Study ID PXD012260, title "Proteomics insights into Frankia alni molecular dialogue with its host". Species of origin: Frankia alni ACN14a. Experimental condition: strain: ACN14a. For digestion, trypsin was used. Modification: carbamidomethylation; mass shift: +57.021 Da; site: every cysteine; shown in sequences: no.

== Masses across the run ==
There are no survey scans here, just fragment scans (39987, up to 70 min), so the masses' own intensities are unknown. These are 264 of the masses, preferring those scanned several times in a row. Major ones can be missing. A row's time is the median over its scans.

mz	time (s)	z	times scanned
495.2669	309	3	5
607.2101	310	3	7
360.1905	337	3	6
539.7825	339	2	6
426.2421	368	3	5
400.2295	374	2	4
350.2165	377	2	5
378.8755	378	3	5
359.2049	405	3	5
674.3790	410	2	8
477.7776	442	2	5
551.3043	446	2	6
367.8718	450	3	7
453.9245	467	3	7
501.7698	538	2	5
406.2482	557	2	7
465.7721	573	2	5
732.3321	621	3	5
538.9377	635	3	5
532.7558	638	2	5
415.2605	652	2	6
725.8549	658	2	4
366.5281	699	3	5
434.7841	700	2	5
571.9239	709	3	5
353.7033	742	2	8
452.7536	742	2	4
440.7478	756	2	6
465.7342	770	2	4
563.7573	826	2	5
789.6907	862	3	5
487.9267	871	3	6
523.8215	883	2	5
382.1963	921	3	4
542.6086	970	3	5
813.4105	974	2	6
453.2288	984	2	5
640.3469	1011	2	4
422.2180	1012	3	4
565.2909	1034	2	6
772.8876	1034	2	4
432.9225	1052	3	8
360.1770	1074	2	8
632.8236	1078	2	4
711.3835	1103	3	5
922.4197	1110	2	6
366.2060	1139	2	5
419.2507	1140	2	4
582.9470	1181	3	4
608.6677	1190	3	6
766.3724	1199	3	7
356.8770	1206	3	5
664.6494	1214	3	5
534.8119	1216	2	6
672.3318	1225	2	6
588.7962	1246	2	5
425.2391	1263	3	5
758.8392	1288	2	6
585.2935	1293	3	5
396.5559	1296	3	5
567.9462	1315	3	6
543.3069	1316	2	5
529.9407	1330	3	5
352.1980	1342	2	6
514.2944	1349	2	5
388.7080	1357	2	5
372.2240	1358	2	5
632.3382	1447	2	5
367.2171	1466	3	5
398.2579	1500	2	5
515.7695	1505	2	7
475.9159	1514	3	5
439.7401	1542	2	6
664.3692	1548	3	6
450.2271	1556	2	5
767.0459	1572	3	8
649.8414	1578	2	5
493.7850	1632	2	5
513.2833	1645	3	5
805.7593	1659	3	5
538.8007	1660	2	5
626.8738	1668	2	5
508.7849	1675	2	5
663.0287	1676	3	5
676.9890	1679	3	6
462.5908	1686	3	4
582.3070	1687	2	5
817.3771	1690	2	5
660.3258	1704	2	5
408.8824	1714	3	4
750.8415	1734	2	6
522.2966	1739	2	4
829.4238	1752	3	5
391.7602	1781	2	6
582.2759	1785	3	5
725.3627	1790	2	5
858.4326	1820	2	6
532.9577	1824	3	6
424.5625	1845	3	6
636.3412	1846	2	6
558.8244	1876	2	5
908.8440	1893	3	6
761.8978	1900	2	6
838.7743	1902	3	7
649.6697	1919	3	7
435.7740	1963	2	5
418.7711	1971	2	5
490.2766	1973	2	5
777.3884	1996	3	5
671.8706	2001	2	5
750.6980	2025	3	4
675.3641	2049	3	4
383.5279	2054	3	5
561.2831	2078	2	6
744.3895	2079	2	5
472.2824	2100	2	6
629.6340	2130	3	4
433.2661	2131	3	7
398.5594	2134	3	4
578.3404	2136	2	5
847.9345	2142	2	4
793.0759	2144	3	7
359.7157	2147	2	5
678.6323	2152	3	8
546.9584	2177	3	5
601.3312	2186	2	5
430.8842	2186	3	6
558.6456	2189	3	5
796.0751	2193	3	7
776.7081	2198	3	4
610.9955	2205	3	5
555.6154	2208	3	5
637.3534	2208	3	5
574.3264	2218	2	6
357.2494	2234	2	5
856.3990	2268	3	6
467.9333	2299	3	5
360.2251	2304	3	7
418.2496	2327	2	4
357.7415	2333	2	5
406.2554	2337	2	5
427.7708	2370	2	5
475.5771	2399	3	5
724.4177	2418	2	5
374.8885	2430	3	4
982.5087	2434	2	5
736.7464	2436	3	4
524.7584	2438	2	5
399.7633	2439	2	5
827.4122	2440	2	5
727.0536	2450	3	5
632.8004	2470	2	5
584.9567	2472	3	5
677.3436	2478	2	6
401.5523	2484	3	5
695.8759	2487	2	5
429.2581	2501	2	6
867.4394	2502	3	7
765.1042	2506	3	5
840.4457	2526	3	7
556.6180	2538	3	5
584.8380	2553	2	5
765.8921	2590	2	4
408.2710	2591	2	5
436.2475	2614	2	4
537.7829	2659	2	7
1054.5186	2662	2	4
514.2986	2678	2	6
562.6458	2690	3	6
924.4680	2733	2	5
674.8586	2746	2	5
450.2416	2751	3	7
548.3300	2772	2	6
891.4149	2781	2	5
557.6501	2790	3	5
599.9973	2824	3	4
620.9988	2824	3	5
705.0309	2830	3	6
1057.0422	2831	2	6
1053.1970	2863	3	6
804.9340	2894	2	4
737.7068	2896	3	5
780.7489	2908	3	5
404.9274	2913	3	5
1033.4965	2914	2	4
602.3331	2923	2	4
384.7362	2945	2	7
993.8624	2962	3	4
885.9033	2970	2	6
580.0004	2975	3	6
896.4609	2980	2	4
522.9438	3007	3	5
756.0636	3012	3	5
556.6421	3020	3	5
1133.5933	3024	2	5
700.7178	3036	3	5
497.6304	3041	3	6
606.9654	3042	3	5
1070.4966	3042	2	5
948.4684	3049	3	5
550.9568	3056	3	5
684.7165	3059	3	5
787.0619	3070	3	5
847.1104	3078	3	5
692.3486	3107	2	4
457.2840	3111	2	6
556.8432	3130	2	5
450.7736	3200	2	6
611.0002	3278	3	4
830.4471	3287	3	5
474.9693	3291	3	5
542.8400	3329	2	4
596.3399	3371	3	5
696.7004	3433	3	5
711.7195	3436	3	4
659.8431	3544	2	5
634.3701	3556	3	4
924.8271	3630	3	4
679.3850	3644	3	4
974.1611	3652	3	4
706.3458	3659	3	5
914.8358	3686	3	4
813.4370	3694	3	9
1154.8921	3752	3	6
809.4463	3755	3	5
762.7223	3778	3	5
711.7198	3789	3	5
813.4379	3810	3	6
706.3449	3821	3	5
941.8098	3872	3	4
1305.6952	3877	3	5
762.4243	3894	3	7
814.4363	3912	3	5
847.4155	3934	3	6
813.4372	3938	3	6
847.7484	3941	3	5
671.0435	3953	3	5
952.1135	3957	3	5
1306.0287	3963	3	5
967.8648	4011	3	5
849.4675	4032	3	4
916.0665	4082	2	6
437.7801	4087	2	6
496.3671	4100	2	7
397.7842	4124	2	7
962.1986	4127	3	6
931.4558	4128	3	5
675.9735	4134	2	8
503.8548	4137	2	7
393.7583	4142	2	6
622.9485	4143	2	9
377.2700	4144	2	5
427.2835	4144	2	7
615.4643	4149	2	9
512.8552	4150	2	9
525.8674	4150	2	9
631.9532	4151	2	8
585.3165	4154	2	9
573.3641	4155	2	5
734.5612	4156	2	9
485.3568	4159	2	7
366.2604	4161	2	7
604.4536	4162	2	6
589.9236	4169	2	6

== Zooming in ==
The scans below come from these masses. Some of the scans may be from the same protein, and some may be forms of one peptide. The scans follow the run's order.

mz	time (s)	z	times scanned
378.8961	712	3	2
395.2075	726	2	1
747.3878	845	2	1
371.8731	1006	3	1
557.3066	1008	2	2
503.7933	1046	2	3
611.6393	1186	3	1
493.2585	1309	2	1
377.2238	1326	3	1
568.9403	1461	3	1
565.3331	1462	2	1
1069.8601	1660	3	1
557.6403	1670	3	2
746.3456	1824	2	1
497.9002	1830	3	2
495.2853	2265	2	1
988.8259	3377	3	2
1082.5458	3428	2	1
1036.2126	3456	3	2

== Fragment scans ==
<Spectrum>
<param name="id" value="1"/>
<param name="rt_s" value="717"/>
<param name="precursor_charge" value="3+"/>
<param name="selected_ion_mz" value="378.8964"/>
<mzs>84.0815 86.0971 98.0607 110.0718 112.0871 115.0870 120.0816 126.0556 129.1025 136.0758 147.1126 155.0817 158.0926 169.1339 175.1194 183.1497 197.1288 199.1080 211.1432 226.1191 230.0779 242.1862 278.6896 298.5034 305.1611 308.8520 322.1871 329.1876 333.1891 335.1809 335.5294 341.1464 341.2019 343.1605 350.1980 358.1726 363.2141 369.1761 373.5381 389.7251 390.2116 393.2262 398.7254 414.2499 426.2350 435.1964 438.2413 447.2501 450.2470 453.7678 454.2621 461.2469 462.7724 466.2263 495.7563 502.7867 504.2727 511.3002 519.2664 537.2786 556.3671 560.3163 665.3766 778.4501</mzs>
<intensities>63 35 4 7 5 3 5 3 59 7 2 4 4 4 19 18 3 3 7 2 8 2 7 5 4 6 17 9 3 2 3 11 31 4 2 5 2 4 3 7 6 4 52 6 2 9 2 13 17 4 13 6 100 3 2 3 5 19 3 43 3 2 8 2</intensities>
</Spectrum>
Proposed peptides: {"LPPGVDRPRK": "99%"}
From: Cytochrome bc1 complex Rieske iron-sulfur subunit (qcrA, Q0RFJ3)
Peak annotations: 84.0815: K-NH3 immonium | 86.0971: L/I immonium | 112.0871: R-NH3 immonium | 129.1025: y1-H2O | 147.1126: y1 | 183.1497: a2 | 211.1432: b2 | 278.6896: y4++ | 308.8520: y8+++ | 341.2019: y9+++ | 369.1761: internal PGVD | 414.2499: y7++ | 453.7678: y8-H2O++ | 454.2621: y8-NH3++ | 462.7724: y8++ | 466.2263: internal PPGVD | 502.7867: y9-NH3++ | 511.3002: y9++ | 556.3671: y4
Likely co-fragmented peptide: KNDLKSGAFR/3 at m/z 379.21, with 175.1194: y1 | 322.1871: y2 | 358.1726: b3 | 393.2262: y3 | 450.2470: y4 | 537.2786: y5 | 665.3766: y6

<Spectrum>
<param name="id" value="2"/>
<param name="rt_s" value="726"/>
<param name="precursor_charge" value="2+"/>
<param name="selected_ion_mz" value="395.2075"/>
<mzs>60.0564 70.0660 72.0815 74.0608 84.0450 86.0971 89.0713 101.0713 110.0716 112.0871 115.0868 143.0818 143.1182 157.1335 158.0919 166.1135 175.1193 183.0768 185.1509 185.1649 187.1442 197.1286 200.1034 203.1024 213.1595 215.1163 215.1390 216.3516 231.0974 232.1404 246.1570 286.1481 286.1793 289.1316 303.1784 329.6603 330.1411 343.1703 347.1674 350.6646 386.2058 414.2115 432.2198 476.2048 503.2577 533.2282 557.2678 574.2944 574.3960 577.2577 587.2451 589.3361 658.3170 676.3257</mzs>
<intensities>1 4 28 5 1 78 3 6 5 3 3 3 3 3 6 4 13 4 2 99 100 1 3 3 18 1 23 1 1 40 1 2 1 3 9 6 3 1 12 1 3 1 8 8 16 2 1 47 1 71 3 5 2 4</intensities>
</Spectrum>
Proposed peptides: {"LVTEDGR": "99%"}
From: Cytochrome bc1 complex Rieske iron-sulfur subunit (qcrA, Q0RFJ3)
Peak annotations: 72.0815: V immonium | 74.0608: T immonium | 84.0450: E-H2O immonium | 86.0971: L/I immonium | 112.0871: R-NH3 immonium | 158.0919: y1-NH3 | 175.1193: y1 | 185.1649: a2 | 203.1024: internal TE-CO | 213.1595: b2 | 215.1163: y2-NH3 | 231.0974: internal TE | 232.1404: y2 | 289.1316: y5++ | 329.6603: y6-H2O++ | 330.1411: y3-NH3 | 347.1674: y3 | 386.2058: precursor-H2O++ | 476.2048: y4 | 577.2577: y5 | 658.3170: y6-H2O | 676.3257: y6
Likely co-fragmented peptide: TLAAEGAR/2 at m/z 394.72, with 215.1390: b2 | 246.1570: y2 | 303.1784: y3 | 432.2198: y4 | 503.2577: y5 | 574.2944: y6

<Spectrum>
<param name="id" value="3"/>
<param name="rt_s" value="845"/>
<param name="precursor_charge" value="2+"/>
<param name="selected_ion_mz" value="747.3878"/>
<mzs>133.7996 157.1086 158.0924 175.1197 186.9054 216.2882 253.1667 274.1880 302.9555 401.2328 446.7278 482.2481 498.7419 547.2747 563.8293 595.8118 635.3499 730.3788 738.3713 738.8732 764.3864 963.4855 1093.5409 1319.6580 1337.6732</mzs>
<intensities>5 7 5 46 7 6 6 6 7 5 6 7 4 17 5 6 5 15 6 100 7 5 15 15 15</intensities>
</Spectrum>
Proposed peptides: {"RLMPHEQAVQER": "99%"}
From: Cytochrome bc1 complex Rieske iron-sulfur subunit (qcrA, Q0RFJ3)
Peak annotations: 157.1086: y1-H2O | 158.0924: y1-NH3 | 175.1197: y1 | 253.1667: b2-NH3 | 401.2328: b3 | 446.7278: b7++ | 482.2481: b8++ | 498.7419: y8++ | 547.2747: y9++ | 595.8118: b10++ | 635.3499: b5 | 730.3788: y6 | 738.3713: precursor-H2O++ | 738.8732: precursor-NH3++ | 764.3864: b6 | 963.4855: b8 | 1093.5409: y9 | 1319.6580: b11 | 1337.6732: y11

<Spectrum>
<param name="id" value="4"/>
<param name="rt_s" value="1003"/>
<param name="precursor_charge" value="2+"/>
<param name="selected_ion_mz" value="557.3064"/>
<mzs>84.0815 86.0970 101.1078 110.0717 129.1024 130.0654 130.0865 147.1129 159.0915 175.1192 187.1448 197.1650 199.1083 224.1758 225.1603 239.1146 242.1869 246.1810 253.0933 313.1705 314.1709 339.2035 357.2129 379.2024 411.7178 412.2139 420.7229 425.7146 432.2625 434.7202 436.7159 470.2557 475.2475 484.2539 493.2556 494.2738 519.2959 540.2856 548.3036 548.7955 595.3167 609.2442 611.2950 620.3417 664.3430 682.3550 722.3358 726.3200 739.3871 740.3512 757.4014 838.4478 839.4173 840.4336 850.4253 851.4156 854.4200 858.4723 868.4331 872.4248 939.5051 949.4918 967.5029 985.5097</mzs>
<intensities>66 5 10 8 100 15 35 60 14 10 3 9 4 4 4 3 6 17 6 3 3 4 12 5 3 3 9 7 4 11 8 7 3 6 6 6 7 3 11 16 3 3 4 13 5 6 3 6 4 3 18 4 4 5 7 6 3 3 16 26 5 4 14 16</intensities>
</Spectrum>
Proposed peptides: {"KLDHTSWVK": "99%"}
From: Cytochrome bc1 complex Rieske iron-sulfur subunit (qcrA, Q0RFJ3)
Peak annotations: 84.0815: K-NH3 immonium | 86.0970: L/I immonium | 101.1078: a1 | 110.0717: H immonium | 129.1024: y1-H2O | 130.0865: y1-NH3 | 147.1129: y1 | 159.0915: W immonium | 224.1758: b2-H2O | 225.1603: b2-NH3 | 239.1146: internal HT | 242.1869: b2 | 246.1810: y2 | 253.0933: internal DH | 339.2035: b3-H2O | 357.2129: b3 | 379.2024: y6++ | 425.7146: b7-H2O++ | 432.2625: y3 | 434.7202: b7++ | 436.7159: y7++ | 475.2475: b8-H2O++ | 484.2539: b8++ | 493.2556: y8++ | 494.2738: b4 | 519.2959: y4 | 548.3036: precursor-H2O++ | 548.7955: precursor-NH3++ | 595.3167: b5 | 620.3417: y5 | 664.3430: b6-H2O | 682.3550: b6 | 739.3871: y6-H2O | 757.4014: y6 | 840.4336: a7 | 850.4253: b7-H2O | 851.4156: b7-NH3 | 854.4200: y7-H2O | 868.4331: b7 | 872.4248: y7 | 939.5051: a8 | 949.4918: b8-H2O | 967.5029: b8 | 985.5097: y8

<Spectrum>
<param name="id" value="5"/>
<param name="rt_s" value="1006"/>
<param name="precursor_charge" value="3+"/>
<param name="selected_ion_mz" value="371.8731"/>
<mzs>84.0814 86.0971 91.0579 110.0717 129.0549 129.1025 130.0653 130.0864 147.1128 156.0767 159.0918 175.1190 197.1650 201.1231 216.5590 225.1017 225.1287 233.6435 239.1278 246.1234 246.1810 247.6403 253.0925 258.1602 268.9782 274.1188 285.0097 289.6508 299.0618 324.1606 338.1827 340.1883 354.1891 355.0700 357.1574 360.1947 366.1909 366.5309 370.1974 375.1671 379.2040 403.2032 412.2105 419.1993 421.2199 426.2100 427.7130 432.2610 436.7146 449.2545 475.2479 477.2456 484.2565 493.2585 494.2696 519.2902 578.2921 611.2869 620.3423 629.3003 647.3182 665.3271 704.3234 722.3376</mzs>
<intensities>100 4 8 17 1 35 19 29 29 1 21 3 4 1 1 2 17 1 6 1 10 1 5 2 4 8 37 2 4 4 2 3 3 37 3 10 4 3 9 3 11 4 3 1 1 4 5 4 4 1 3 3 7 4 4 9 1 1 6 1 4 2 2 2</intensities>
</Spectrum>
Same neutral mass as scan 4, at another charge and at about the same time. The peaks in common include scan 4's y1, y2, y3, y4, y5, y6++, y7++ and y8++.
Proposed peptides: {"KLDHTSWVK": "99%"}
From: Cytochrome bc1 complex Rieske iron-sulfur subunit (qcrA, Q0RFJ3)
Peak annotations: 84.0814: K-NH3 immonium | 86.0971: L/I immonium | 110.0717: H immonium | 129.1025: y1-H2O | 130.0864: y1-NH3 | 147.1128: y1 | 159.0918: W immonium | 239.1278: b4-NH3++ | 246.1810: y2 | 247.6403: b4++ | 289.6508: b5-NH3++ | 340.1883: b3-NH3 | 357.1574: internal TSW-H2O | 366.1909: precursor-NH3+++ | 370.1974: y6-H2O++ | 375.1671: internal TSW | 379.2040: y6++ | 426.2100: b7-NH3++ | 427.7130: y7-H2O++ | 432.2610: y3 | 436.7146: y7++ | 475.2479: b8-H2O++ | 477.2456: b4-NH3 | 484.2565: b8++ | 493.2585: y8++ | 494.2696: b4 | 519.2902: y4 | 578.2921: b5-NH3 | 620.3423: y5 | 665.3271: b6-NH3

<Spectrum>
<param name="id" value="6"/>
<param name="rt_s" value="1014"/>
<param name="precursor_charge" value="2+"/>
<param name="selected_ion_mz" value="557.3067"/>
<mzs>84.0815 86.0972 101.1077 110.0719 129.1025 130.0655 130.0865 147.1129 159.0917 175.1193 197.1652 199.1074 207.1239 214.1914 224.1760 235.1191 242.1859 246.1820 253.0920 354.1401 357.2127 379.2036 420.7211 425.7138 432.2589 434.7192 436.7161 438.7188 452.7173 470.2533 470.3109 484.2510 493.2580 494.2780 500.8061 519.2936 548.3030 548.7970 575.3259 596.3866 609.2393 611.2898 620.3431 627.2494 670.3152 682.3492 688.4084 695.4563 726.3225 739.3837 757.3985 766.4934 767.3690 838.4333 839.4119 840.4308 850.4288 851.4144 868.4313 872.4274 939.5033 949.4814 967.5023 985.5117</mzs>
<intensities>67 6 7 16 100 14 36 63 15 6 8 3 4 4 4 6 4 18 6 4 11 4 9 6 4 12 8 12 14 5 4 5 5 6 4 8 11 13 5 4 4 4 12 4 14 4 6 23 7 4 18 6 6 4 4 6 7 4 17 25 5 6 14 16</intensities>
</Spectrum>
The same precursor as scan 4 and at about the same time. The peaks in common include scan 4's y4, y5, y6, y6++, y7, y7++, y8 and y8++.
Proposed peptides: {"KLDHTSWVK": "99%"}
From: Cytochrome bc1 complex Rieske iron-sulfur subunit (qcrA, Q0RFJ3)
Peak annotations: 84.0815: K-NH3 immonium | 86.0972: L/I immonium | 101.1077: a1 | 110.0719: H immonium | 129.1025: y1-H2O | 130.0865: y1-NH3 | 147.1129: y1 | 159.0917: W immonium | 214.1914: a2 | 224.1760: b2-H2O | 242.1859: b2 | 246.1820: y2 | 253.0920: internal DH | 354.1401: internal DHT | 357.2127: b3 | 379.2036: y6++ | 425.7138: b7-H2O++ | 432.2589: y3 | 434.7192: b7++ | 436.7161: y7++ | 484.2510: b8++ | 493.2580: y8++ | 494.2780: b4 | 519.2936: y4 | 548.3030: precursor-H2O++ | 548.7970: precursor-NH3++ | 620.3431: y5 | 682.3492: b6 | 739.3837: y6-H2O | 757.3985: y6 | 840.4308: a7 | 850.4288: b7-H2O | 851.4144: b7-NH3 | 868.4313: b7 | 872.4274: y7 | 939.5033: a8 | 949.4814: b8-H2O | 967.5023: b8 | 985.5117: y8
Likely co-fragmented peptide: RPDATEPHAPKPVRV/3 at m/z 557.31, with 470.3109: y4 | 670.3152: b6 | 695.4563: y6 | 766.4934: y7 | 767.3690: b7

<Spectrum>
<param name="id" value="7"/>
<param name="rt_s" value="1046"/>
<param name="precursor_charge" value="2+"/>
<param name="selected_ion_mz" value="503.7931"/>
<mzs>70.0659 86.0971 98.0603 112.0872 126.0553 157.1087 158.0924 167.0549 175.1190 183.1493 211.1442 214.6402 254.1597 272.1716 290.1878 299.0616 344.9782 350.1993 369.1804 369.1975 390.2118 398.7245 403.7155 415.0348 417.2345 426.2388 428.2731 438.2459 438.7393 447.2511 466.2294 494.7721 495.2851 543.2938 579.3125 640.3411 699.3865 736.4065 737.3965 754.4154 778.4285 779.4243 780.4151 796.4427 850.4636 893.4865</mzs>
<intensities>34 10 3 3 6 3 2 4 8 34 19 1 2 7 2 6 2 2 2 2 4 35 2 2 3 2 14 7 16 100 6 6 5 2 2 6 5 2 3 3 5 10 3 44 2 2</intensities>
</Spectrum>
Compared with scan 1, this peptide measures about 128.10 Da lighter. The peaks in common include scan 1's b2. Shifted by that mass, divided by the ion's charge: scan 1's y4 to 428.2731 (y3 here), y7++ to 350.1993 (y6++ here), y8++ to 398.7245 (y7++ here), y9++ to 447.2511 (y8++ here).
Proposed peptides: {"LPPGVDRPR": "99%"}
From: Cytochrome bc1 complex Rieske iron-sulfur subunit (qcrA, Q0RFJ3)
Peak annotations: 70.0659: P immonium | 86.0971: L/I immonium | 112.0872: R-NH3 immonium | 157.1087: y1-H2O | 158.0924: y1-NH3 | 175.1190: y1 | 183.1493: a2 | 211.1442: b2 | 254.1597: y2-H2O | 272.1716: y2 | 290.1878: b3-H2O | 350.1993: y6++ | 390.2118: y7-NH3++ | 398.7245: y7++ | 428.2731: y3 | 438.2459: y8-H2O++ | 438.7393: y8-NH3++ | 447.2511: y8++ | 466.2294: internal PPGVD | 495.2851: precursor-NH3++ | 543.2938: y4 | 579.3125: b6 | 699.3865: y6 | 778.4285: y7-H2O | 796.4427: y7 | 893.4865: y8

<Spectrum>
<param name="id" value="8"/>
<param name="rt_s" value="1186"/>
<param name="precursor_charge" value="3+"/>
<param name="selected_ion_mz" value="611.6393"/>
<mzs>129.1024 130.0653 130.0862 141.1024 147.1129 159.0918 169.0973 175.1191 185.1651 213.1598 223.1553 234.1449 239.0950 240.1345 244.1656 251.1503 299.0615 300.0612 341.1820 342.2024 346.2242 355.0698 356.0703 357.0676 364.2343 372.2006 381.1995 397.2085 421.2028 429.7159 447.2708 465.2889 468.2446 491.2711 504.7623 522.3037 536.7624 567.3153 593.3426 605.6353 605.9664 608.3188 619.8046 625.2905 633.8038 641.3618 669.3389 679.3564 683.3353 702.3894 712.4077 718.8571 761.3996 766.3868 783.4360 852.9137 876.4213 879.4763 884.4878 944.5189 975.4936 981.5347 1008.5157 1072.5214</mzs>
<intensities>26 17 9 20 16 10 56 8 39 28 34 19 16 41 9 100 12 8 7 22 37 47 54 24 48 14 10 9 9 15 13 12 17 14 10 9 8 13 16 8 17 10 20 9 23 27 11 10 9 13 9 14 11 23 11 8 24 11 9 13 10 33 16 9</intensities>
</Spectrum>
Proposed peptides: {"KGRENWSVDGHVAYSK": "99%"}
From: Cytochrome bc1 complex Rieske iron-sulfur subunit (qcrA, Q0RFJ3)
Peak annotations: 129.1024: y1-H2O | 130.0862: y1-NH3 | 147.1129: y1 | 159.0918: W immonium | 169.0973: b2-NH3 | 234.1449: y2 | 372.2006: y7-H2O++ | 381.1995: y7++ | 397.2085: y3 | 421.2028: b7-NH3++ | 429.7159: b7++ | 468.2446: y4 | 536.7624: b9++ | 567.3153: y5 | 605.6353: precursor-H2O+++ | 605.9664: precursor-NH3+++ | 625.2905: b11-NH3++ | 633.8038: b11++ | 683.3353: b12++ | 718.8571: b13++ | 761.3996: y7 | 852.9137: y15++ | 876.4213: y8 | 975.4936: y9 | 1072.5214: b9

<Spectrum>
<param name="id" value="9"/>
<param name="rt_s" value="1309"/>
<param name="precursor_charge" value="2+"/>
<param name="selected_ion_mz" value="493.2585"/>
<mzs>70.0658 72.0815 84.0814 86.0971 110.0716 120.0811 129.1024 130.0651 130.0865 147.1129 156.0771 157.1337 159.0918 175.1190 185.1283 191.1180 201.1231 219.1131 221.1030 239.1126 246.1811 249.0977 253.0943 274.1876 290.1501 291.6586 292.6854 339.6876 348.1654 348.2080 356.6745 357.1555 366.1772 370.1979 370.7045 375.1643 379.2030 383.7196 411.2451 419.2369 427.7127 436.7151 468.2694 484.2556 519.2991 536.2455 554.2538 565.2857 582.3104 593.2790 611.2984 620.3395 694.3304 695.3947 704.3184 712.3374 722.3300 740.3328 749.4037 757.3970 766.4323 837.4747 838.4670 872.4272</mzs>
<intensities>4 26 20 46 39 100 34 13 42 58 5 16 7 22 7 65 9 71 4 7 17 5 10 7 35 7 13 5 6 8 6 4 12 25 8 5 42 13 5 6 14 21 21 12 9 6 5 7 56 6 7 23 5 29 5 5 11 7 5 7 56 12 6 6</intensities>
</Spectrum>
Against scan 5, the neutral mass is about 128.10 Da lighter. The peaks in common include that scan's y1, y2, y4, y5, y6++ and y7++. Shifted by that mass: that scan's b4 to 366.1772 (b3 here).
Proposed peptides: {"LDHTSWVK": "99%"}
From: Cytochrome bc1 complex Rieske iron-sulfur subunit (qcrA, Q0RFJ3)
Peak annotations: 72.0815: V immonium | 84.0814: K-NH3 immonium | 86.0971: L/I immonium | 110.0716: H immonium | 129.1024: y1-H2O | 130.0865: y1-NH3 | 147.1129: y1 | 159.0918: W immonium | 201.1231: a2 | 246.1811: y2 | 348.1654: b3-H2O | 357.1555: internal TSW-H2O | 366.1772: b3 | 370.1979: y6-H2O++ | 375.1643: internal TSW | 379.2030: y6++ | 427.7127: y7-H2O++ | 436.7151: y7++ | 484.2556: precursor-H2O++ | 519.2991: y4 | 536.2455: b5-H2O | 554.2538: b5 | 620.3395: y5 | 712.3374: a6 | 722.3300: b6-H2O | 740.3328: b6 | 757.3970: y6 | 872.4272: y7

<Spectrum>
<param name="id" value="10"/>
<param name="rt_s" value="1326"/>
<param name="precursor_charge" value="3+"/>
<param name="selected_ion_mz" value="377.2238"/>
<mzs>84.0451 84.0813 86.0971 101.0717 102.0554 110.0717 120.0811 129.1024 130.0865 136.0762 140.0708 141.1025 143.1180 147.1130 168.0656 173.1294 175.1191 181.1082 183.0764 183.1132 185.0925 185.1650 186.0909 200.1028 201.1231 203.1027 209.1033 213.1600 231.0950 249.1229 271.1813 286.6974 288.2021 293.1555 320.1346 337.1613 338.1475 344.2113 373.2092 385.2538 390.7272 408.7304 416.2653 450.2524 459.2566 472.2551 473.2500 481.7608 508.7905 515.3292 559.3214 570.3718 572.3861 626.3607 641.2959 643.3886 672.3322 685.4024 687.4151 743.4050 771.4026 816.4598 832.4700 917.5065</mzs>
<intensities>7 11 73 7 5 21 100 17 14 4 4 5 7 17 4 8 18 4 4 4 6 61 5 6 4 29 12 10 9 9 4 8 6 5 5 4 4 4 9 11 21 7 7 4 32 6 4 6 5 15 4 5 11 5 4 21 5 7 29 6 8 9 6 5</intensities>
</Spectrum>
Compared with scan 2, this peptide measures about 340.25 Da heavier. The peaks in common include that scan's b2. Moved by the same mass, divided by the ion's charge: that scan's y2 to 572.3861 (y5 here), y3 to 687.4151 (y6 here), y4 to 816.4598 (y7 here), y5 to 917.5065 (y8 here), y5++ to 459.2566 (y8++ here).
Proposed peptides: {"LVTEDGRLVK": "99%"}
From: Cytochrome bc1 complex Rieske iron-sulfur subunit (qcrA, Q0RFJ3)
Peak annotations: 84.0451: E-H2O immonium | 84.0813: K-NH3 immonium | 86.0971: L/I immonium | 102.0554: E immonium | 129.1024: y1-H2O | 130.0865: y1-NH3 | 147.1130: y1 | 185.1650: a2 | 213.1600: b2 | 286.6974: y5++ | 344.2113: y6++ | 408.7304: y7++ | 450.2524: y8-H2O++ | 459.2566: y8++ | 508.7905: y9++ | 572.3861: y5 | 687.4151: y6 | 743.4050: a7 | 771.4026: b7 | 816.4598: y7 | 917.5065: y8
Likely co-fragmented peptide: VAQFDGKPLR/3 at m/z 377.55, with 175.1191: y1 | 288.2021: y2 | 385.2538: y3 | 570.3718: y5 | 685.4024: y6 | 832.4700: y7

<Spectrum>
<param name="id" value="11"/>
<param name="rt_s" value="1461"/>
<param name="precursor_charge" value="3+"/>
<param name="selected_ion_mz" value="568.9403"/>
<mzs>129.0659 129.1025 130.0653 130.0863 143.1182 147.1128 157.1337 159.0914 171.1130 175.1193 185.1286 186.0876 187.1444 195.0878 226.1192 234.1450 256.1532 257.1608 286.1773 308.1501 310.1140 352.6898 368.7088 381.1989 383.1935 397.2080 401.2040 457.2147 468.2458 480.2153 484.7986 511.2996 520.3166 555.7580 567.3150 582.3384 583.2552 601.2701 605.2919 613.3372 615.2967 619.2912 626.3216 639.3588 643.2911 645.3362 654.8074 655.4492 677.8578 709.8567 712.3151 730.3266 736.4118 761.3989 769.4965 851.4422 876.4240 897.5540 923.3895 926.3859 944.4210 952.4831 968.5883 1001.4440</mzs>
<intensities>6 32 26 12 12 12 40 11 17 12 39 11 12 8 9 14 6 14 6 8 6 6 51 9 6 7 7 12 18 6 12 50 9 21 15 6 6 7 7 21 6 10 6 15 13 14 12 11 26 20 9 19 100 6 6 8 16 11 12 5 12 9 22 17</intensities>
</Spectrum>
Against scan 8, this peptide measures about 128.10 Da lighter. The peaks in common include that scan's y1, y2, y3, y4, y5, y7, y7++ and y8. Shifted by that mass, divided by the ion's charge: scan 8's b9 to 944.4210 (b8 here), b12++ to 619.2912 (b11++ here), b13++ to 654.8074 (b12++ here).
Proposed peptides: {"GRENWSVDGHVAYSK": "99%"}
From: Cytochrome bc1 complex Rieske iron-sulfur subunit (qcrA, Q0RFJ3)
Peak annotations: 129.1025: y1-H2O | 130.0863: y1-NH3 | 147.1128: y1 | 159.0914: W immonium | 234.1450: y2 | 310.1140: internal DGH | 352.6898: y6++ | 381.1989: y7++ | 397.2080: y3 | 457.2147: b4 | 468.2458: y4 | 567.3150: y5 | 615.2967: a5 | 619.2912: b11++ | 643.2911: b5 | 654.8074: b12++ | 712.3151: b6-H2O | 730.3266: b6 | 761.3989: y7 | 876.4240: y8 | 944.4210: b8 | 1001.4440: b9

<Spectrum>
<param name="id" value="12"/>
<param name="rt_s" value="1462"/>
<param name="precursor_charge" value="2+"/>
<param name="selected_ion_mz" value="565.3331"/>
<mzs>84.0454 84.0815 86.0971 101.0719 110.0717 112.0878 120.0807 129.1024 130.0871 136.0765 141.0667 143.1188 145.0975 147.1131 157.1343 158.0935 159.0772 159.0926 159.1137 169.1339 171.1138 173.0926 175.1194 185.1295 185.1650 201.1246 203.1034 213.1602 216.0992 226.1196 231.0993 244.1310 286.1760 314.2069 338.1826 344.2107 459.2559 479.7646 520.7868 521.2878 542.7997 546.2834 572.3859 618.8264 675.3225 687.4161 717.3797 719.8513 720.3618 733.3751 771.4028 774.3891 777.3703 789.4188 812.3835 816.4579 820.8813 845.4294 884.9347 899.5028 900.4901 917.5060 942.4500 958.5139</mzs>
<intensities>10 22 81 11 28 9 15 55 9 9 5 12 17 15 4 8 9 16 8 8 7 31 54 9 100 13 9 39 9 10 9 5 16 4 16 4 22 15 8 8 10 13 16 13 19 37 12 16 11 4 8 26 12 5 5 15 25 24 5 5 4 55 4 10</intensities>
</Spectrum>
The same neutral mass as scan 10, in a different charge state, but 2 min later. The peaks in common include scan 10's b7, y1, y5, y6, y6++, y7, y8 and y8++.
Proposed peptides: {"LVTEDGRLVK": "99%"}
From: Cytochrome bc1 complex Rieske iron-sulfur subunit (qcrA, Q0RFJ3)
Peak annotations: 84.0454: E-H2O immonium | 84.0815: K-NH3 immonium | 86.0971: L/I immonium | 112.0878: R-NH3 immonium | 129.1024: y1-H2O | 130.0871: y1-NH3 | 147.1131: y1 | 185.1650: a2 | 213.1602: b2 | 314.2069: b3 | 344.2107: y6++ | 459.2559: y8++ | 572.3859: y5 | 687.4161: y6 | 771.4028: b7 | 816.4579: y7 | 899.5028: y8-H2O | 917.5060: y8

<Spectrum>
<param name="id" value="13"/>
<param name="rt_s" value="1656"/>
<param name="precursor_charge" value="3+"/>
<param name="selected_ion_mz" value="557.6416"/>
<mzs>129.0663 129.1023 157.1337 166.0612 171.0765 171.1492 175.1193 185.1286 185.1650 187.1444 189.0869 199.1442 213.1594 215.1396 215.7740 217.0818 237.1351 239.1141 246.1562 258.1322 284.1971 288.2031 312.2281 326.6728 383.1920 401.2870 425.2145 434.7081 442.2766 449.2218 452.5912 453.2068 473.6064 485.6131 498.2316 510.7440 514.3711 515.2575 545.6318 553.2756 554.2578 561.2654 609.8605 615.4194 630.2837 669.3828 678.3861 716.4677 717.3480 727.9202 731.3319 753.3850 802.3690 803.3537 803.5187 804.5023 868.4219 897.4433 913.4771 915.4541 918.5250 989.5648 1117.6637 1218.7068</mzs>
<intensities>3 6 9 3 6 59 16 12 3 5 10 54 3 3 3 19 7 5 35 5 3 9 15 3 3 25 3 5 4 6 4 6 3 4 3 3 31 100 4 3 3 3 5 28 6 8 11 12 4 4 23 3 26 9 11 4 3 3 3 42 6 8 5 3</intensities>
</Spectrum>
Proposed peptides: {"TDVHTKADSTTLLIR": "99%"}
From: Cytochrome bc1 complex Rieske iron-sulfur subunit (qcrA, Q0RFJ3)
Peak annotations: 175.1193: y1 | 189.0869: a2 | 217.0818: b2 | 288.2031: y2 | 401.2870: y3 | 425.2145: a4 | 434.7081: b8++ | 452.5912: y12+++ | 453.2068: b4 | 485.6131: y13+++ | 514.3711: y4 | 554.2578: b5 | 609.8605: y11++ | 615.4194: y5 | 669.3828: y12-H2O++ | 678.3861: y12++ | 716.4677: y6 | 727.9202: y13++ | 753.3850: b7 | 868.4219: b8 | 918.5250: y8 | 989.5648: y9 | 1117.6637: y10 | 1218.7068: y11

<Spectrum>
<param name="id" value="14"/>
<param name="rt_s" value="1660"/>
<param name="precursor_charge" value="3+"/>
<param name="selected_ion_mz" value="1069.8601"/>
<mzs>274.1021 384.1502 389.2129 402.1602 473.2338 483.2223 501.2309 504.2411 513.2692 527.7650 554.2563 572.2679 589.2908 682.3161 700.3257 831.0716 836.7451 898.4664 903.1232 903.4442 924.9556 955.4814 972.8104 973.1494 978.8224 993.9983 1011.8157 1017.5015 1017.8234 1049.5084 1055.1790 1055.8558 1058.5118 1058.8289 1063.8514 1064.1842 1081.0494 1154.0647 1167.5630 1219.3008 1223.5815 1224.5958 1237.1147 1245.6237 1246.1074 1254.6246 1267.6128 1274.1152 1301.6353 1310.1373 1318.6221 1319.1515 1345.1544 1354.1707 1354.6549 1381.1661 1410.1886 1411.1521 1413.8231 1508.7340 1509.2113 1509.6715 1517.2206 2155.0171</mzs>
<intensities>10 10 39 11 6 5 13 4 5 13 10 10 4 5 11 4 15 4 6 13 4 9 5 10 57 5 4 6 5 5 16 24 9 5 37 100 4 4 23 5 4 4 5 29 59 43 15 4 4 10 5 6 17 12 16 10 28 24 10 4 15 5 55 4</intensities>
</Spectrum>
Proposed peptides: {"TGDAGVAQPSYGTHAGGGGGVTVRPPRAEDVDR": "90%"}
From: Cytochrome bc1 complex Rieske iron-sulfur subunit (qcrA, Q0RFJ3)
Peak annotations: 274.1021: b3 | 384.1502: b5-H2O | 389.2129: y3 | 402.1602: b5 | 473.2338: a6 | 483.2223: b6-H2O | 501.2309: b6 | 504.2411: y4 | 527.7650: y9++ | 554.2563: b7-H2O | 572.2679: b7 | 682.3161: b8-H2O | 700.3257: b8 | 924.9556: y19-NH3++ | 978.8224: y30+++ | 1063.8514: precursor-H2O+++ | 1064.1842: precursor-NH3+++ | 1081.0494: y22++ | 1154.0647: y23-NH3++ | 1245.6237: y25-H2O++ | 1246.1074: y25-NH3++ | 1254.6246: y25++ | 1310.1373: y26-NH3++ | 1345.1544: y27-H2O++ | 1354.1707: y27++ | 1410.1886: b30++ | 1508.7340: b32-NH3++ | 1509.6715: b17-H2O | 1517.2206: b32++

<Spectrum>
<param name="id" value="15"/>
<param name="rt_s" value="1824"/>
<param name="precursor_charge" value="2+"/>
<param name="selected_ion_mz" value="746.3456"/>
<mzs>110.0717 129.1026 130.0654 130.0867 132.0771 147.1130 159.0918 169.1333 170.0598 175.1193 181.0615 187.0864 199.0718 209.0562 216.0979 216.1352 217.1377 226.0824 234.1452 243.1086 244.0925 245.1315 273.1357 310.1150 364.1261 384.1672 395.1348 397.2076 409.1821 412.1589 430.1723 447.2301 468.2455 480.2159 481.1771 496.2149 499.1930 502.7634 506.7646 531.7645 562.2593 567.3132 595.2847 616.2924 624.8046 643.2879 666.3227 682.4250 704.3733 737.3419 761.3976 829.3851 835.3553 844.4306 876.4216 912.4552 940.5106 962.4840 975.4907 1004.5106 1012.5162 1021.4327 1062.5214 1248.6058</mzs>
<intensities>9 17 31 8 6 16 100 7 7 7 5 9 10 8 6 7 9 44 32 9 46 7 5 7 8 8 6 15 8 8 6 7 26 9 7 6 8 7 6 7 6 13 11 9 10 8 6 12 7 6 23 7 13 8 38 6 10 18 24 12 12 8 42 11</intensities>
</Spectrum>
Relative to scan 11, this peptide measures about 213.12 Da lighter. Shared peaks include scan 11's y1, y2, y3, y4, y5, y7 and y8. Moved by the same mass: that scan's b4 to 244.0925 (b2 here), b5 to 430.1723 (b3 here).
Proposed peptides: {"ENWSVDGHVAYSK": "99%"}
From: Cytochrome bc1 complex Rieske iron-sulfur subunit (qcrA, Q0RFJ3)
Peak annotations: 110.0717: H immonium | 129.1026: y1-H2O | 130.0867: y1-NH3 | 147.1130: y1 | 159.0918: W immonium | 216.0979: a2 | 216.1352: y2-H2O | 226.0824: b2-H2O | 234.1452: y2 | 244.0925: b2 | 310.1150: internal DGH | 397.2076: y3 | 409.1821: internal VDGH | 412.1589: b3-H2O | 430.1723: b3 | 468.2455: y4 | 499.1930: b4-H2O | 531.7645: y10++ | 567.3132: y5 | 616.2924: y11-NH3++ | 624.8046: y11++ | 704.3733: y6 | 737.3419: precursor-H2O++ | 761.3976: y7 | 876.4216: y8 | 975.4907: y9 | 1062.5214: y10 | 1248.6058: y11

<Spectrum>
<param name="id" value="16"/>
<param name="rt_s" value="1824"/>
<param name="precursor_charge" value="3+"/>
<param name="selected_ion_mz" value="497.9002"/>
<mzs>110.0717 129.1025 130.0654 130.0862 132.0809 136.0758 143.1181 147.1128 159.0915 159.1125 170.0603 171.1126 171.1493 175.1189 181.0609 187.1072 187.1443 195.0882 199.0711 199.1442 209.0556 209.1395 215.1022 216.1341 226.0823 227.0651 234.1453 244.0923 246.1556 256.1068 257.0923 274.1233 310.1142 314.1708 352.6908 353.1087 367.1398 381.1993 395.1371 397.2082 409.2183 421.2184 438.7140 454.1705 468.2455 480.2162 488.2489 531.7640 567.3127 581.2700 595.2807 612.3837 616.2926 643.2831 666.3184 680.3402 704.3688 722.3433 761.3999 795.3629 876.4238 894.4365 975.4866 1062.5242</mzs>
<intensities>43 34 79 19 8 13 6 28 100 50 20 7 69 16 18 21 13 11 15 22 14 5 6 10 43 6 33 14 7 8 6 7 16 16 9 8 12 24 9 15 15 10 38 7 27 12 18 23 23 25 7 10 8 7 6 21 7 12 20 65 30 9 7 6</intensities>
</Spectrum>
The same neutral mass as scan 15, in a different charge state and at about the same time. Recurring here: that scan's y4, y5, y6, y7, y8, y9, y10 and y10++.
Proposed peptides: {"ENWSVDGHVAYSK": "99%"}
From: Cytochrome bc1 complex Rieske iron-sulfur subunit (qcrA, Q0RFJ3)
Peak annotations: 110.0717: H immonium | 129.1025: y1-H2O | 130.0862: y1-NH3 | 136.0758: Y immonium | 143.1181: internal VA-CO | 147.1128: y1 | 159.0915: W immonium | 159.1125: internal SV-CO | 171.1126: internal VA | 187.1072: internal SV | 195.0882: internal GH | 215.1022: internal VD | 216.1341: y2-H2O | 226.0823: b2-H2O | 227.0651: b2-NH3 | 234.1453: y2 | 244.0923: b2 | 310.1142: internal DGH | 352.6908: y6++ | 381.1993: y7++ | 397.2082: y3 | 438.7140: y8++ | 468.2455: y4 | 488.2489: y9++ | 531.7640: y10++ | 567.3127: y5 | 616.2926: y11-NH3++ | 704.3688: y6 | 761.3999: y7 | 876.4238: y8 | 975.4866: y9 | 1062.5242: y10
Likely co-fragmented peptide: VVDVGDYAR/2 at m/z 497.25, with 175.1189: y1 | 199.1442: b2 | 246.1556: y2 | 314.1708: b3 | 409.2183: y3 | 581.2700: y5 | 680.3402: y6 | 795.3629: y7 | 894.4365: y8

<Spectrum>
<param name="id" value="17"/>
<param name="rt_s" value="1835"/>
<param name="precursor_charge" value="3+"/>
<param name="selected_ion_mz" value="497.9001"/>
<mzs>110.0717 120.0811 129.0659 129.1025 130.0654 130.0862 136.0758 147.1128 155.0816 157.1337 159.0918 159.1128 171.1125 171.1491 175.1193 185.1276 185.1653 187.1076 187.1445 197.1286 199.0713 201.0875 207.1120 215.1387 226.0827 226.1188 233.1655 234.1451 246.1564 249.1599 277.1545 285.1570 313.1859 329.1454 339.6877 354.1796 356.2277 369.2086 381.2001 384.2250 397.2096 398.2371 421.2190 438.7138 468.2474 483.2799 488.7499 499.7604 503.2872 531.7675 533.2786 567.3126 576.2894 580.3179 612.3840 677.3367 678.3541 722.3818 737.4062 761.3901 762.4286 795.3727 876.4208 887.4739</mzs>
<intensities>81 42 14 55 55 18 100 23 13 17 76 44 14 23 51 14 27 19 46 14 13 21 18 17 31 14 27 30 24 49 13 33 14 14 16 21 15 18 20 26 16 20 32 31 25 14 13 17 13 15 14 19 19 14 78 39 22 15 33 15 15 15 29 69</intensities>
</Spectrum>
Same precursor as scan 16 and at about the same time. Recurring here: that scan's y3, y4, y5, y7, y7++, y8, y8++ and y10++.
Proposed peptides: {"ENWSVDGHVAYSK": "99%"}
From: Cytochrome bc1 complex Rieske iron-sulfur subunit (qcrA, Q0RFJ3)
Peak annotations: 110.0717: H immonium | 129.1025: y1-H2O | 130.0862: y1-NH3 | 136.0758: Y immonium | 147.1128: y1 | 159.0918: W immonium | 226.0827: b2-H2O | 234.1451: y2 | 381.2001: y7++ | 397.2096: y3 | 438.7138: y8++ | 468.2474: y4 | 531.7675: y10++ | 567.3126: y5 | 761.3901: y7 | 876.4208: y8

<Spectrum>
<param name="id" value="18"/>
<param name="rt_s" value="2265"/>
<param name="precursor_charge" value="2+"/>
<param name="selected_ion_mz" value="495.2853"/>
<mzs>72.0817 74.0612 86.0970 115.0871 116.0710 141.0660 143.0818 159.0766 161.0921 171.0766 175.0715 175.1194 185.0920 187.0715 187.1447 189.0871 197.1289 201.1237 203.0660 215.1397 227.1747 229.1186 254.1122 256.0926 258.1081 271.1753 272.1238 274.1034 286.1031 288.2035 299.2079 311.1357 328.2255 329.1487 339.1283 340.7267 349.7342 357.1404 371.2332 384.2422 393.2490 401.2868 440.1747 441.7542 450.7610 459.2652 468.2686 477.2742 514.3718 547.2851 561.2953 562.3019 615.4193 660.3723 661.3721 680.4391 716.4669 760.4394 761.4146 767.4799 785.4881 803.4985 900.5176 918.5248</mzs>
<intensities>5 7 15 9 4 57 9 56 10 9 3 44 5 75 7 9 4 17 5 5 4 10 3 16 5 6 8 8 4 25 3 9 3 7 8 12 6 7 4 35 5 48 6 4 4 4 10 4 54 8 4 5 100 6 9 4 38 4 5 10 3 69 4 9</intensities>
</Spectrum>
Compared with scan 13, the neutral mass is about 681.35 Da lighter. Recurring here: scan 13's y1, y2, y3, y4, y5, y6 and y8. Shifted by that mass: that scan's b8 to 187.0715 (b2 here).
Proposed peptides: {"ADSTTLLIR": "99%"}
From: Cytochrome bc1 complex Rieske iron-sulfur subunit (qcrA, Q0RFJ3)
Peak annotations: 74.0612: T immonium | 86.0970: L/I immonium | 159.0766: a2 | 161.0921: internal ST-CO | 171.0766: internal ST-H2O | 175.0715: internal DS-CO | 175.1194: y1 | 187.0715: b2 | 187.1447: internal TL-CO | 189.0871: internal ST | 197.1289: internal TL-H2O | 203.0660: internal DS | 215.1397: internal TL | 227.1747: internal LL | 256.0926: b3-H2O | 271.1753: y2-NH3 | 274.1034: b3 | 288.2035: y2 | 299.2079: y5-H2O++ | 328.2255: internal TLL | 349.7342: y6-H2O++ | 357.1404: b4-H2O | 393.2490: y7-H2O++ | 401.2868: y3 | 450.7610: y8-H2O++ | 514.3718: y4 | 615.4193: y5 | 716.4669: y6 | 785.4881: y7-H2O | 803.4985: y7 | 900.5176: y8-H2O | 918.5248: y8

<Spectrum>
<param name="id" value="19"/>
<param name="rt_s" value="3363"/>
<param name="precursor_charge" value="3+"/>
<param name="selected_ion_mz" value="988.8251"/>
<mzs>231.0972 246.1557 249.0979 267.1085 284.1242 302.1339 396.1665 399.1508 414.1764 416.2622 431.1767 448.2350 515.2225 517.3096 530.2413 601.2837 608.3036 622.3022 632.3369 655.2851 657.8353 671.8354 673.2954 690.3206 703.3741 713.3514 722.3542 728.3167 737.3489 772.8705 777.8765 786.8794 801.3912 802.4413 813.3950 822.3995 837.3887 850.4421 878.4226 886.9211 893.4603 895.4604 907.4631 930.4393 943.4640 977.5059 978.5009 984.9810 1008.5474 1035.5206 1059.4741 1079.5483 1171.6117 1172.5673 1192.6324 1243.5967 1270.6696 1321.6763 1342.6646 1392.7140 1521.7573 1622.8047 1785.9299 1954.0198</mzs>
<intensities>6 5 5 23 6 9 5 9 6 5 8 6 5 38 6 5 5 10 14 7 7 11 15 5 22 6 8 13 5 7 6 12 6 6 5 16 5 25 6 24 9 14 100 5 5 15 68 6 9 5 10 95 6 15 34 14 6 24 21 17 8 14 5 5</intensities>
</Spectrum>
Proposed peptides: {"HEFTSAKEEIAVTEAEITAGFADTGLAR": "99%"}
From: Cytochrome bc1 complex Rieske iron-sulfur subunit (qcrA, Q0RFJ3)
Peak annotations: 231.0972: internal TE | 246.1557: y2 | 249.0979: b2-H2O | 267.1085: b2 | 284.1242: internal TEA-H2O | 302.1339: internal TEA | 396.1665: b3-H2O | 414.1764: b3 | 416.2622: y4 | 431.1767: internal TEAE | 515.2225: b4 | 517.3096: y5 | 530.2413: b9++ | 622.3022: b11++ | 632.3369: y6 | 655.2851: b6-H2O | 671.8354: b12++ | 673.2954: b6 | 703.3741: y7 | 713.3514: b13-H2O++ | 722.3542: b13++ | 777.8765: b14-H2O++ | 786.8794: b14++ | 801.3912: b7 | 813.3950: b15-H2O++ | 822.3995: b15++ | 850.4421: y8 | 886.9211: b16++ | 907.4631: y9 | 930.4393: b8 | 943.4640: b17++ | 978.5009: y10 | 984.9810: b18-H2O++ | 1059.4741: b9 | 1079.5483: y11 | 1172.5673: b10 | 1192.6324: y12 | 1243.5967: b11 | 1321.6763: y13 | 1342.6646: b12 | 1392.7140: y14 | 1521.7573: y15 | 1622.8047: y16

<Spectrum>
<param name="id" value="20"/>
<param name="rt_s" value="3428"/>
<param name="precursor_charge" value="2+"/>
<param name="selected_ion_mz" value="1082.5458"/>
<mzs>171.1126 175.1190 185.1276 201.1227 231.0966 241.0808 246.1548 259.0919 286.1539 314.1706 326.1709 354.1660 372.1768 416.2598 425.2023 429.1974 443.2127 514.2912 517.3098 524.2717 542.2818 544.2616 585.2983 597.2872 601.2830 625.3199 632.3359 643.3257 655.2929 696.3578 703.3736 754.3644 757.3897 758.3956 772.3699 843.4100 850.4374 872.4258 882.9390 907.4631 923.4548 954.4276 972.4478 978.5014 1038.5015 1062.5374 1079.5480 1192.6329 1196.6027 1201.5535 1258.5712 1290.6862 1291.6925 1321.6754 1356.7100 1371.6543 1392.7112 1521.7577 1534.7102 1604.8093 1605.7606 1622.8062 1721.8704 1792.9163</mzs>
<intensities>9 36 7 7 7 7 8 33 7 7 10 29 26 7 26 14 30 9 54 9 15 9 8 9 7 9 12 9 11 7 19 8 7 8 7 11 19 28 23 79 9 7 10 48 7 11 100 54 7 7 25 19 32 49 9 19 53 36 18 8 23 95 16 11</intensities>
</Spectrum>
Relative to scan 19, the neutral mass is about 800.38 Da lighter. Recurring here: scan 19's y9, y10, y11, y12, y13, y14, y15 and y16. Shifted by that mass: that scan's b9 to 259.0919 (b2 here), b11 to 443.2127 (b4 here), b12 to 542.2818 (b5 here).
Proposed peptides: {"EEIAVTEAEITAGFADTGLAR": "99%"}
From: Cytochrome bc1 complex Rieske iron-sulfur subunit (qcrA, Q0RFJ3)
Peak annotations: 171.1126: internal AV | 175.1190: y1 | 185.1276: internal IA | 201.1227: internal VT | 231.0966: a2 | 241.0808: b2-H2O | 246.1548: y2 | 259.0919: b2 | 314.1706: internal EIA | 354.1660: b3-H2O | 372.1768: b3 | 416.2598: y4 | 425.2023: b4-H2O | 443.2127: b4 | 517.3098: y5 | 524.2717: b5-H2O | 542.2818: b5 | 625.3199: b6-H2O | 632.3359: y6 | 643.3257: b6 | 703.3736: y7 | 754.3644: b7-H2O | 772.3699: b7 | 843.4100: b8 | 850.4374: y8 | 907.4631: y9 | 972.4478: b9 | 978.5014: y10 | 1079.5480: y11 | 1192.6329: y12 | 1321.6754: y13 | 1392.7112: y14 | 1521.7577: y15 | 1622.8062: y16 | 1721.8704: y17 | 1792.9163: y18

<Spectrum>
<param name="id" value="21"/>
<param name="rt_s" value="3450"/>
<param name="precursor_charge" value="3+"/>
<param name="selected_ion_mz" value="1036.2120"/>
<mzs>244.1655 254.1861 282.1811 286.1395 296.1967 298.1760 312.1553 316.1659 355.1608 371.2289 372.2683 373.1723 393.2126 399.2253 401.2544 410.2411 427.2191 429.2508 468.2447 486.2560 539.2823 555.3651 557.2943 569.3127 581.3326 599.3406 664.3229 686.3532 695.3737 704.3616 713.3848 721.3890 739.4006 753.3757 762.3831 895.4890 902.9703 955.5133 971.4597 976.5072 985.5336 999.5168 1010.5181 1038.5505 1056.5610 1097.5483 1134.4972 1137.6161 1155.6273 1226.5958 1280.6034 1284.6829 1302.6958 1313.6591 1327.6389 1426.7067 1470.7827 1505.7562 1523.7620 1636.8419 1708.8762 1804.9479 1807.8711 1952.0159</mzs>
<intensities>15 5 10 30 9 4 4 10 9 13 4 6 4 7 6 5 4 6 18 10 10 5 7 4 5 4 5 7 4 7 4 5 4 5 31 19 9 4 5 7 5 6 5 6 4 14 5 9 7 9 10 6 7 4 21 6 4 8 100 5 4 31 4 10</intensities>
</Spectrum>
Proposed peptides: {"LGDISIGGIETVFPAIPVTESDGTTTYKPK": "99%"}
From: Cytochrome bc1 complex Rieske iron-sulfur subunit (qcrA, Q0RFJ3)
Peak annotations: 244.1655: y2 | 282.1811: internal PAI | 286.1395: b3 | 298.1760: internal PVT | 316.1659: internal FPA | 371.2289: a4 | 373.1723: internal GDIS | 393.2126: internal TYK | 399.2253: b4 | 427.2191: internal PVTE | 429.2508: internal FPAI | 468.2447: b5-H2O | 486.2560: b5 | 581.3326: b6-H2O | 599.3406: b6 | 664.3229: y12++ | 695.3737: b8-H2O | 713.3848: b8 | 753.3757: y14-H2O++ | 762.3831: y14++ | 895.4890: y8 | 902.9703: y17++ | 955.5133: b10 | 976.5072: y18++ | 1010.5181: y9 | 1038.5505: b11-H2O | 1056.5610: b11 | 1097.5483: y10 | 1137.6161: b12-H2O | 1155.6273: b12 | 1226.5958: y11 | 1284.6829: b13-H2O | 1302.6958: b13 | 1327.6389: y12 | 1426.7067: y13 | 1470.7827: b15 | 1505.7562: y14-H2O | 1523.7620: y14 | 1636.8419: y15 | 1804.9479: y17 | 1952.0159: y18

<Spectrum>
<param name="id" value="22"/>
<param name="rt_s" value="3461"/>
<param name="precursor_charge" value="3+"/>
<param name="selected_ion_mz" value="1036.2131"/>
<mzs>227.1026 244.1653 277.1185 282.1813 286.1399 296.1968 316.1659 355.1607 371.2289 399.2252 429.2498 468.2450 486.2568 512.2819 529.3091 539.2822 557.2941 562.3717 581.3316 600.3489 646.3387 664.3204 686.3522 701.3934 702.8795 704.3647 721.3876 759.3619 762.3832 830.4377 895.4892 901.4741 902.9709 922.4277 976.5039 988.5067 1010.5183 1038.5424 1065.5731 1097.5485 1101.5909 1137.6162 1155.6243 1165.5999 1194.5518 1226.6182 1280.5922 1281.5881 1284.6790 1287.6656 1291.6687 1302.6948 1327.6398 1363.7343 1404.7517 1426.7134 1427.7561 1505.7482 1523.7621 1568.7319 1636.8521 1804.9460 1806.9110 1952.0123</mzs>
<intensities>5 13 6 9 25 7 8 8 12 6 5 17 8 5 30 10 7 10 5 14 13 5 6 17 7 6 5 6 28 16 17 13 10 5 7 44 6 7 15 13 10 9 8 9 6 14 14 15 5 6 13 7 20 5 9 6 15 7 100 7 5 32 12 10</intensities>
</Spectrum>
The same precursor as scan 21 and at about the same time. Shared peaks include that scan's y13, y14, y14++, y15, y17, y17++, y18 and y18++.
Proposed peptides: {"LGDISIGGIETVFPAIPVTESDGTTTYKPK": "90%"}
From: Cytochrome bc1 complex Rieske iron-sulfur subunit (qcrA, Q0RFJ3)
Peak annotations: 244.1653: y2 | 282.1813: internal PAI | 286.1399: b3 | 316.1659: internal FPA | 371.2289: a4 | 399.2252: b4 | 429.2498: internal FPAI | 468.2450: b5-H2O | 486.2568: b5 | 581.3316: b6-H2O | 664.3204: y12++ | 762.3832: y14++ | 895.4892: y8 | 902.9709: y17++ | 976.5039: y18++ | 1010.5183: y9 | 1038.5424: b11-H2O | 1097.5485: y10 | 1137.6162: b12-H2O | 1155.6243: b12 | 1284.6790: b13-H2O | 1302.6948: b13 | 1327.6398: y12 | 1426.7134: y13 | 1505.7482: y14-H2O | 1523.7621: y14 | 1636.8521: y15 | 1804.9460: y17 | 1952.0123: y18

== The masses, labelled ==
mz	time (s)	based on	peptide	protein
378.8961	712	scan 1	LPPGVDRPRK	qcrA
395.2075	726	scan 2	LVTEDGR	qcrA
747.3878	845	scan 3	RLMPHEQAVQER	qcrA
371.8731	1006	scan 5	KLDHTSWVK	qcrA
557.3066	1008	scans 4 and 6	KLDHTSWVK	qcrA
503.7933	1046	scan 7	LPPGVDRPR	qcrA
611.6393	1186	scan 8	KGRENWSVDGHVAYSK	qcrA
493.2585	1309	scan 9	LDHTSWVK	qcrA
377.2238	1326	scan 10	LVTEDGRLVK	qcrA
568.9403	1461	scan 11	GRENWSVDGHVAYSK	qcrA
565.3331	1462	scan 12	LVTEDGRLVK	qcrA
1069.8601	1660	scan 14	TGDAGVAQPSYGTHAGGGGGVTVRPPRAEDVDR	qcrA
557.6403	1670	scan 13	TDVHTKADSTTLLIR	qcrA
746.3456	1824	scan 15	ENWSVDGHVAYSK	qcrA
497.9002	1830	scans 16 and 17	ENWSVDGHVAYSK	qcrA
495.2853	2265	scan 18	ADSTTLLIR	qcrA
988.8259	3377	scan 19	HEFTSAKEEIAVTEAEITAGFADTGLAR	qcrA
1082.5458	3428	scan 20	EEIAVTEAEITAGFADTGLAR	qcrA
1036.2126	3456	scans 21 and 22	LGDISIGGIETVFPAIPVTESDGTTTYKPK	qcrA

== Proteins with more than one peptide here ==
- Scans 1, 2, 3, 4, 5, 6, 7, 8, 9, 10, 11, 12, 13, 14, 15, 16, 17, 18, 19, 20, 21 and 22: 16 peptides of Cytochrome bc1 complex Rieske iron-sulfur subunit (qcrA, Q0RFJ3). These scans cover residues 80-112, 175-214, 248-256 and 260-339 of its 416 residues.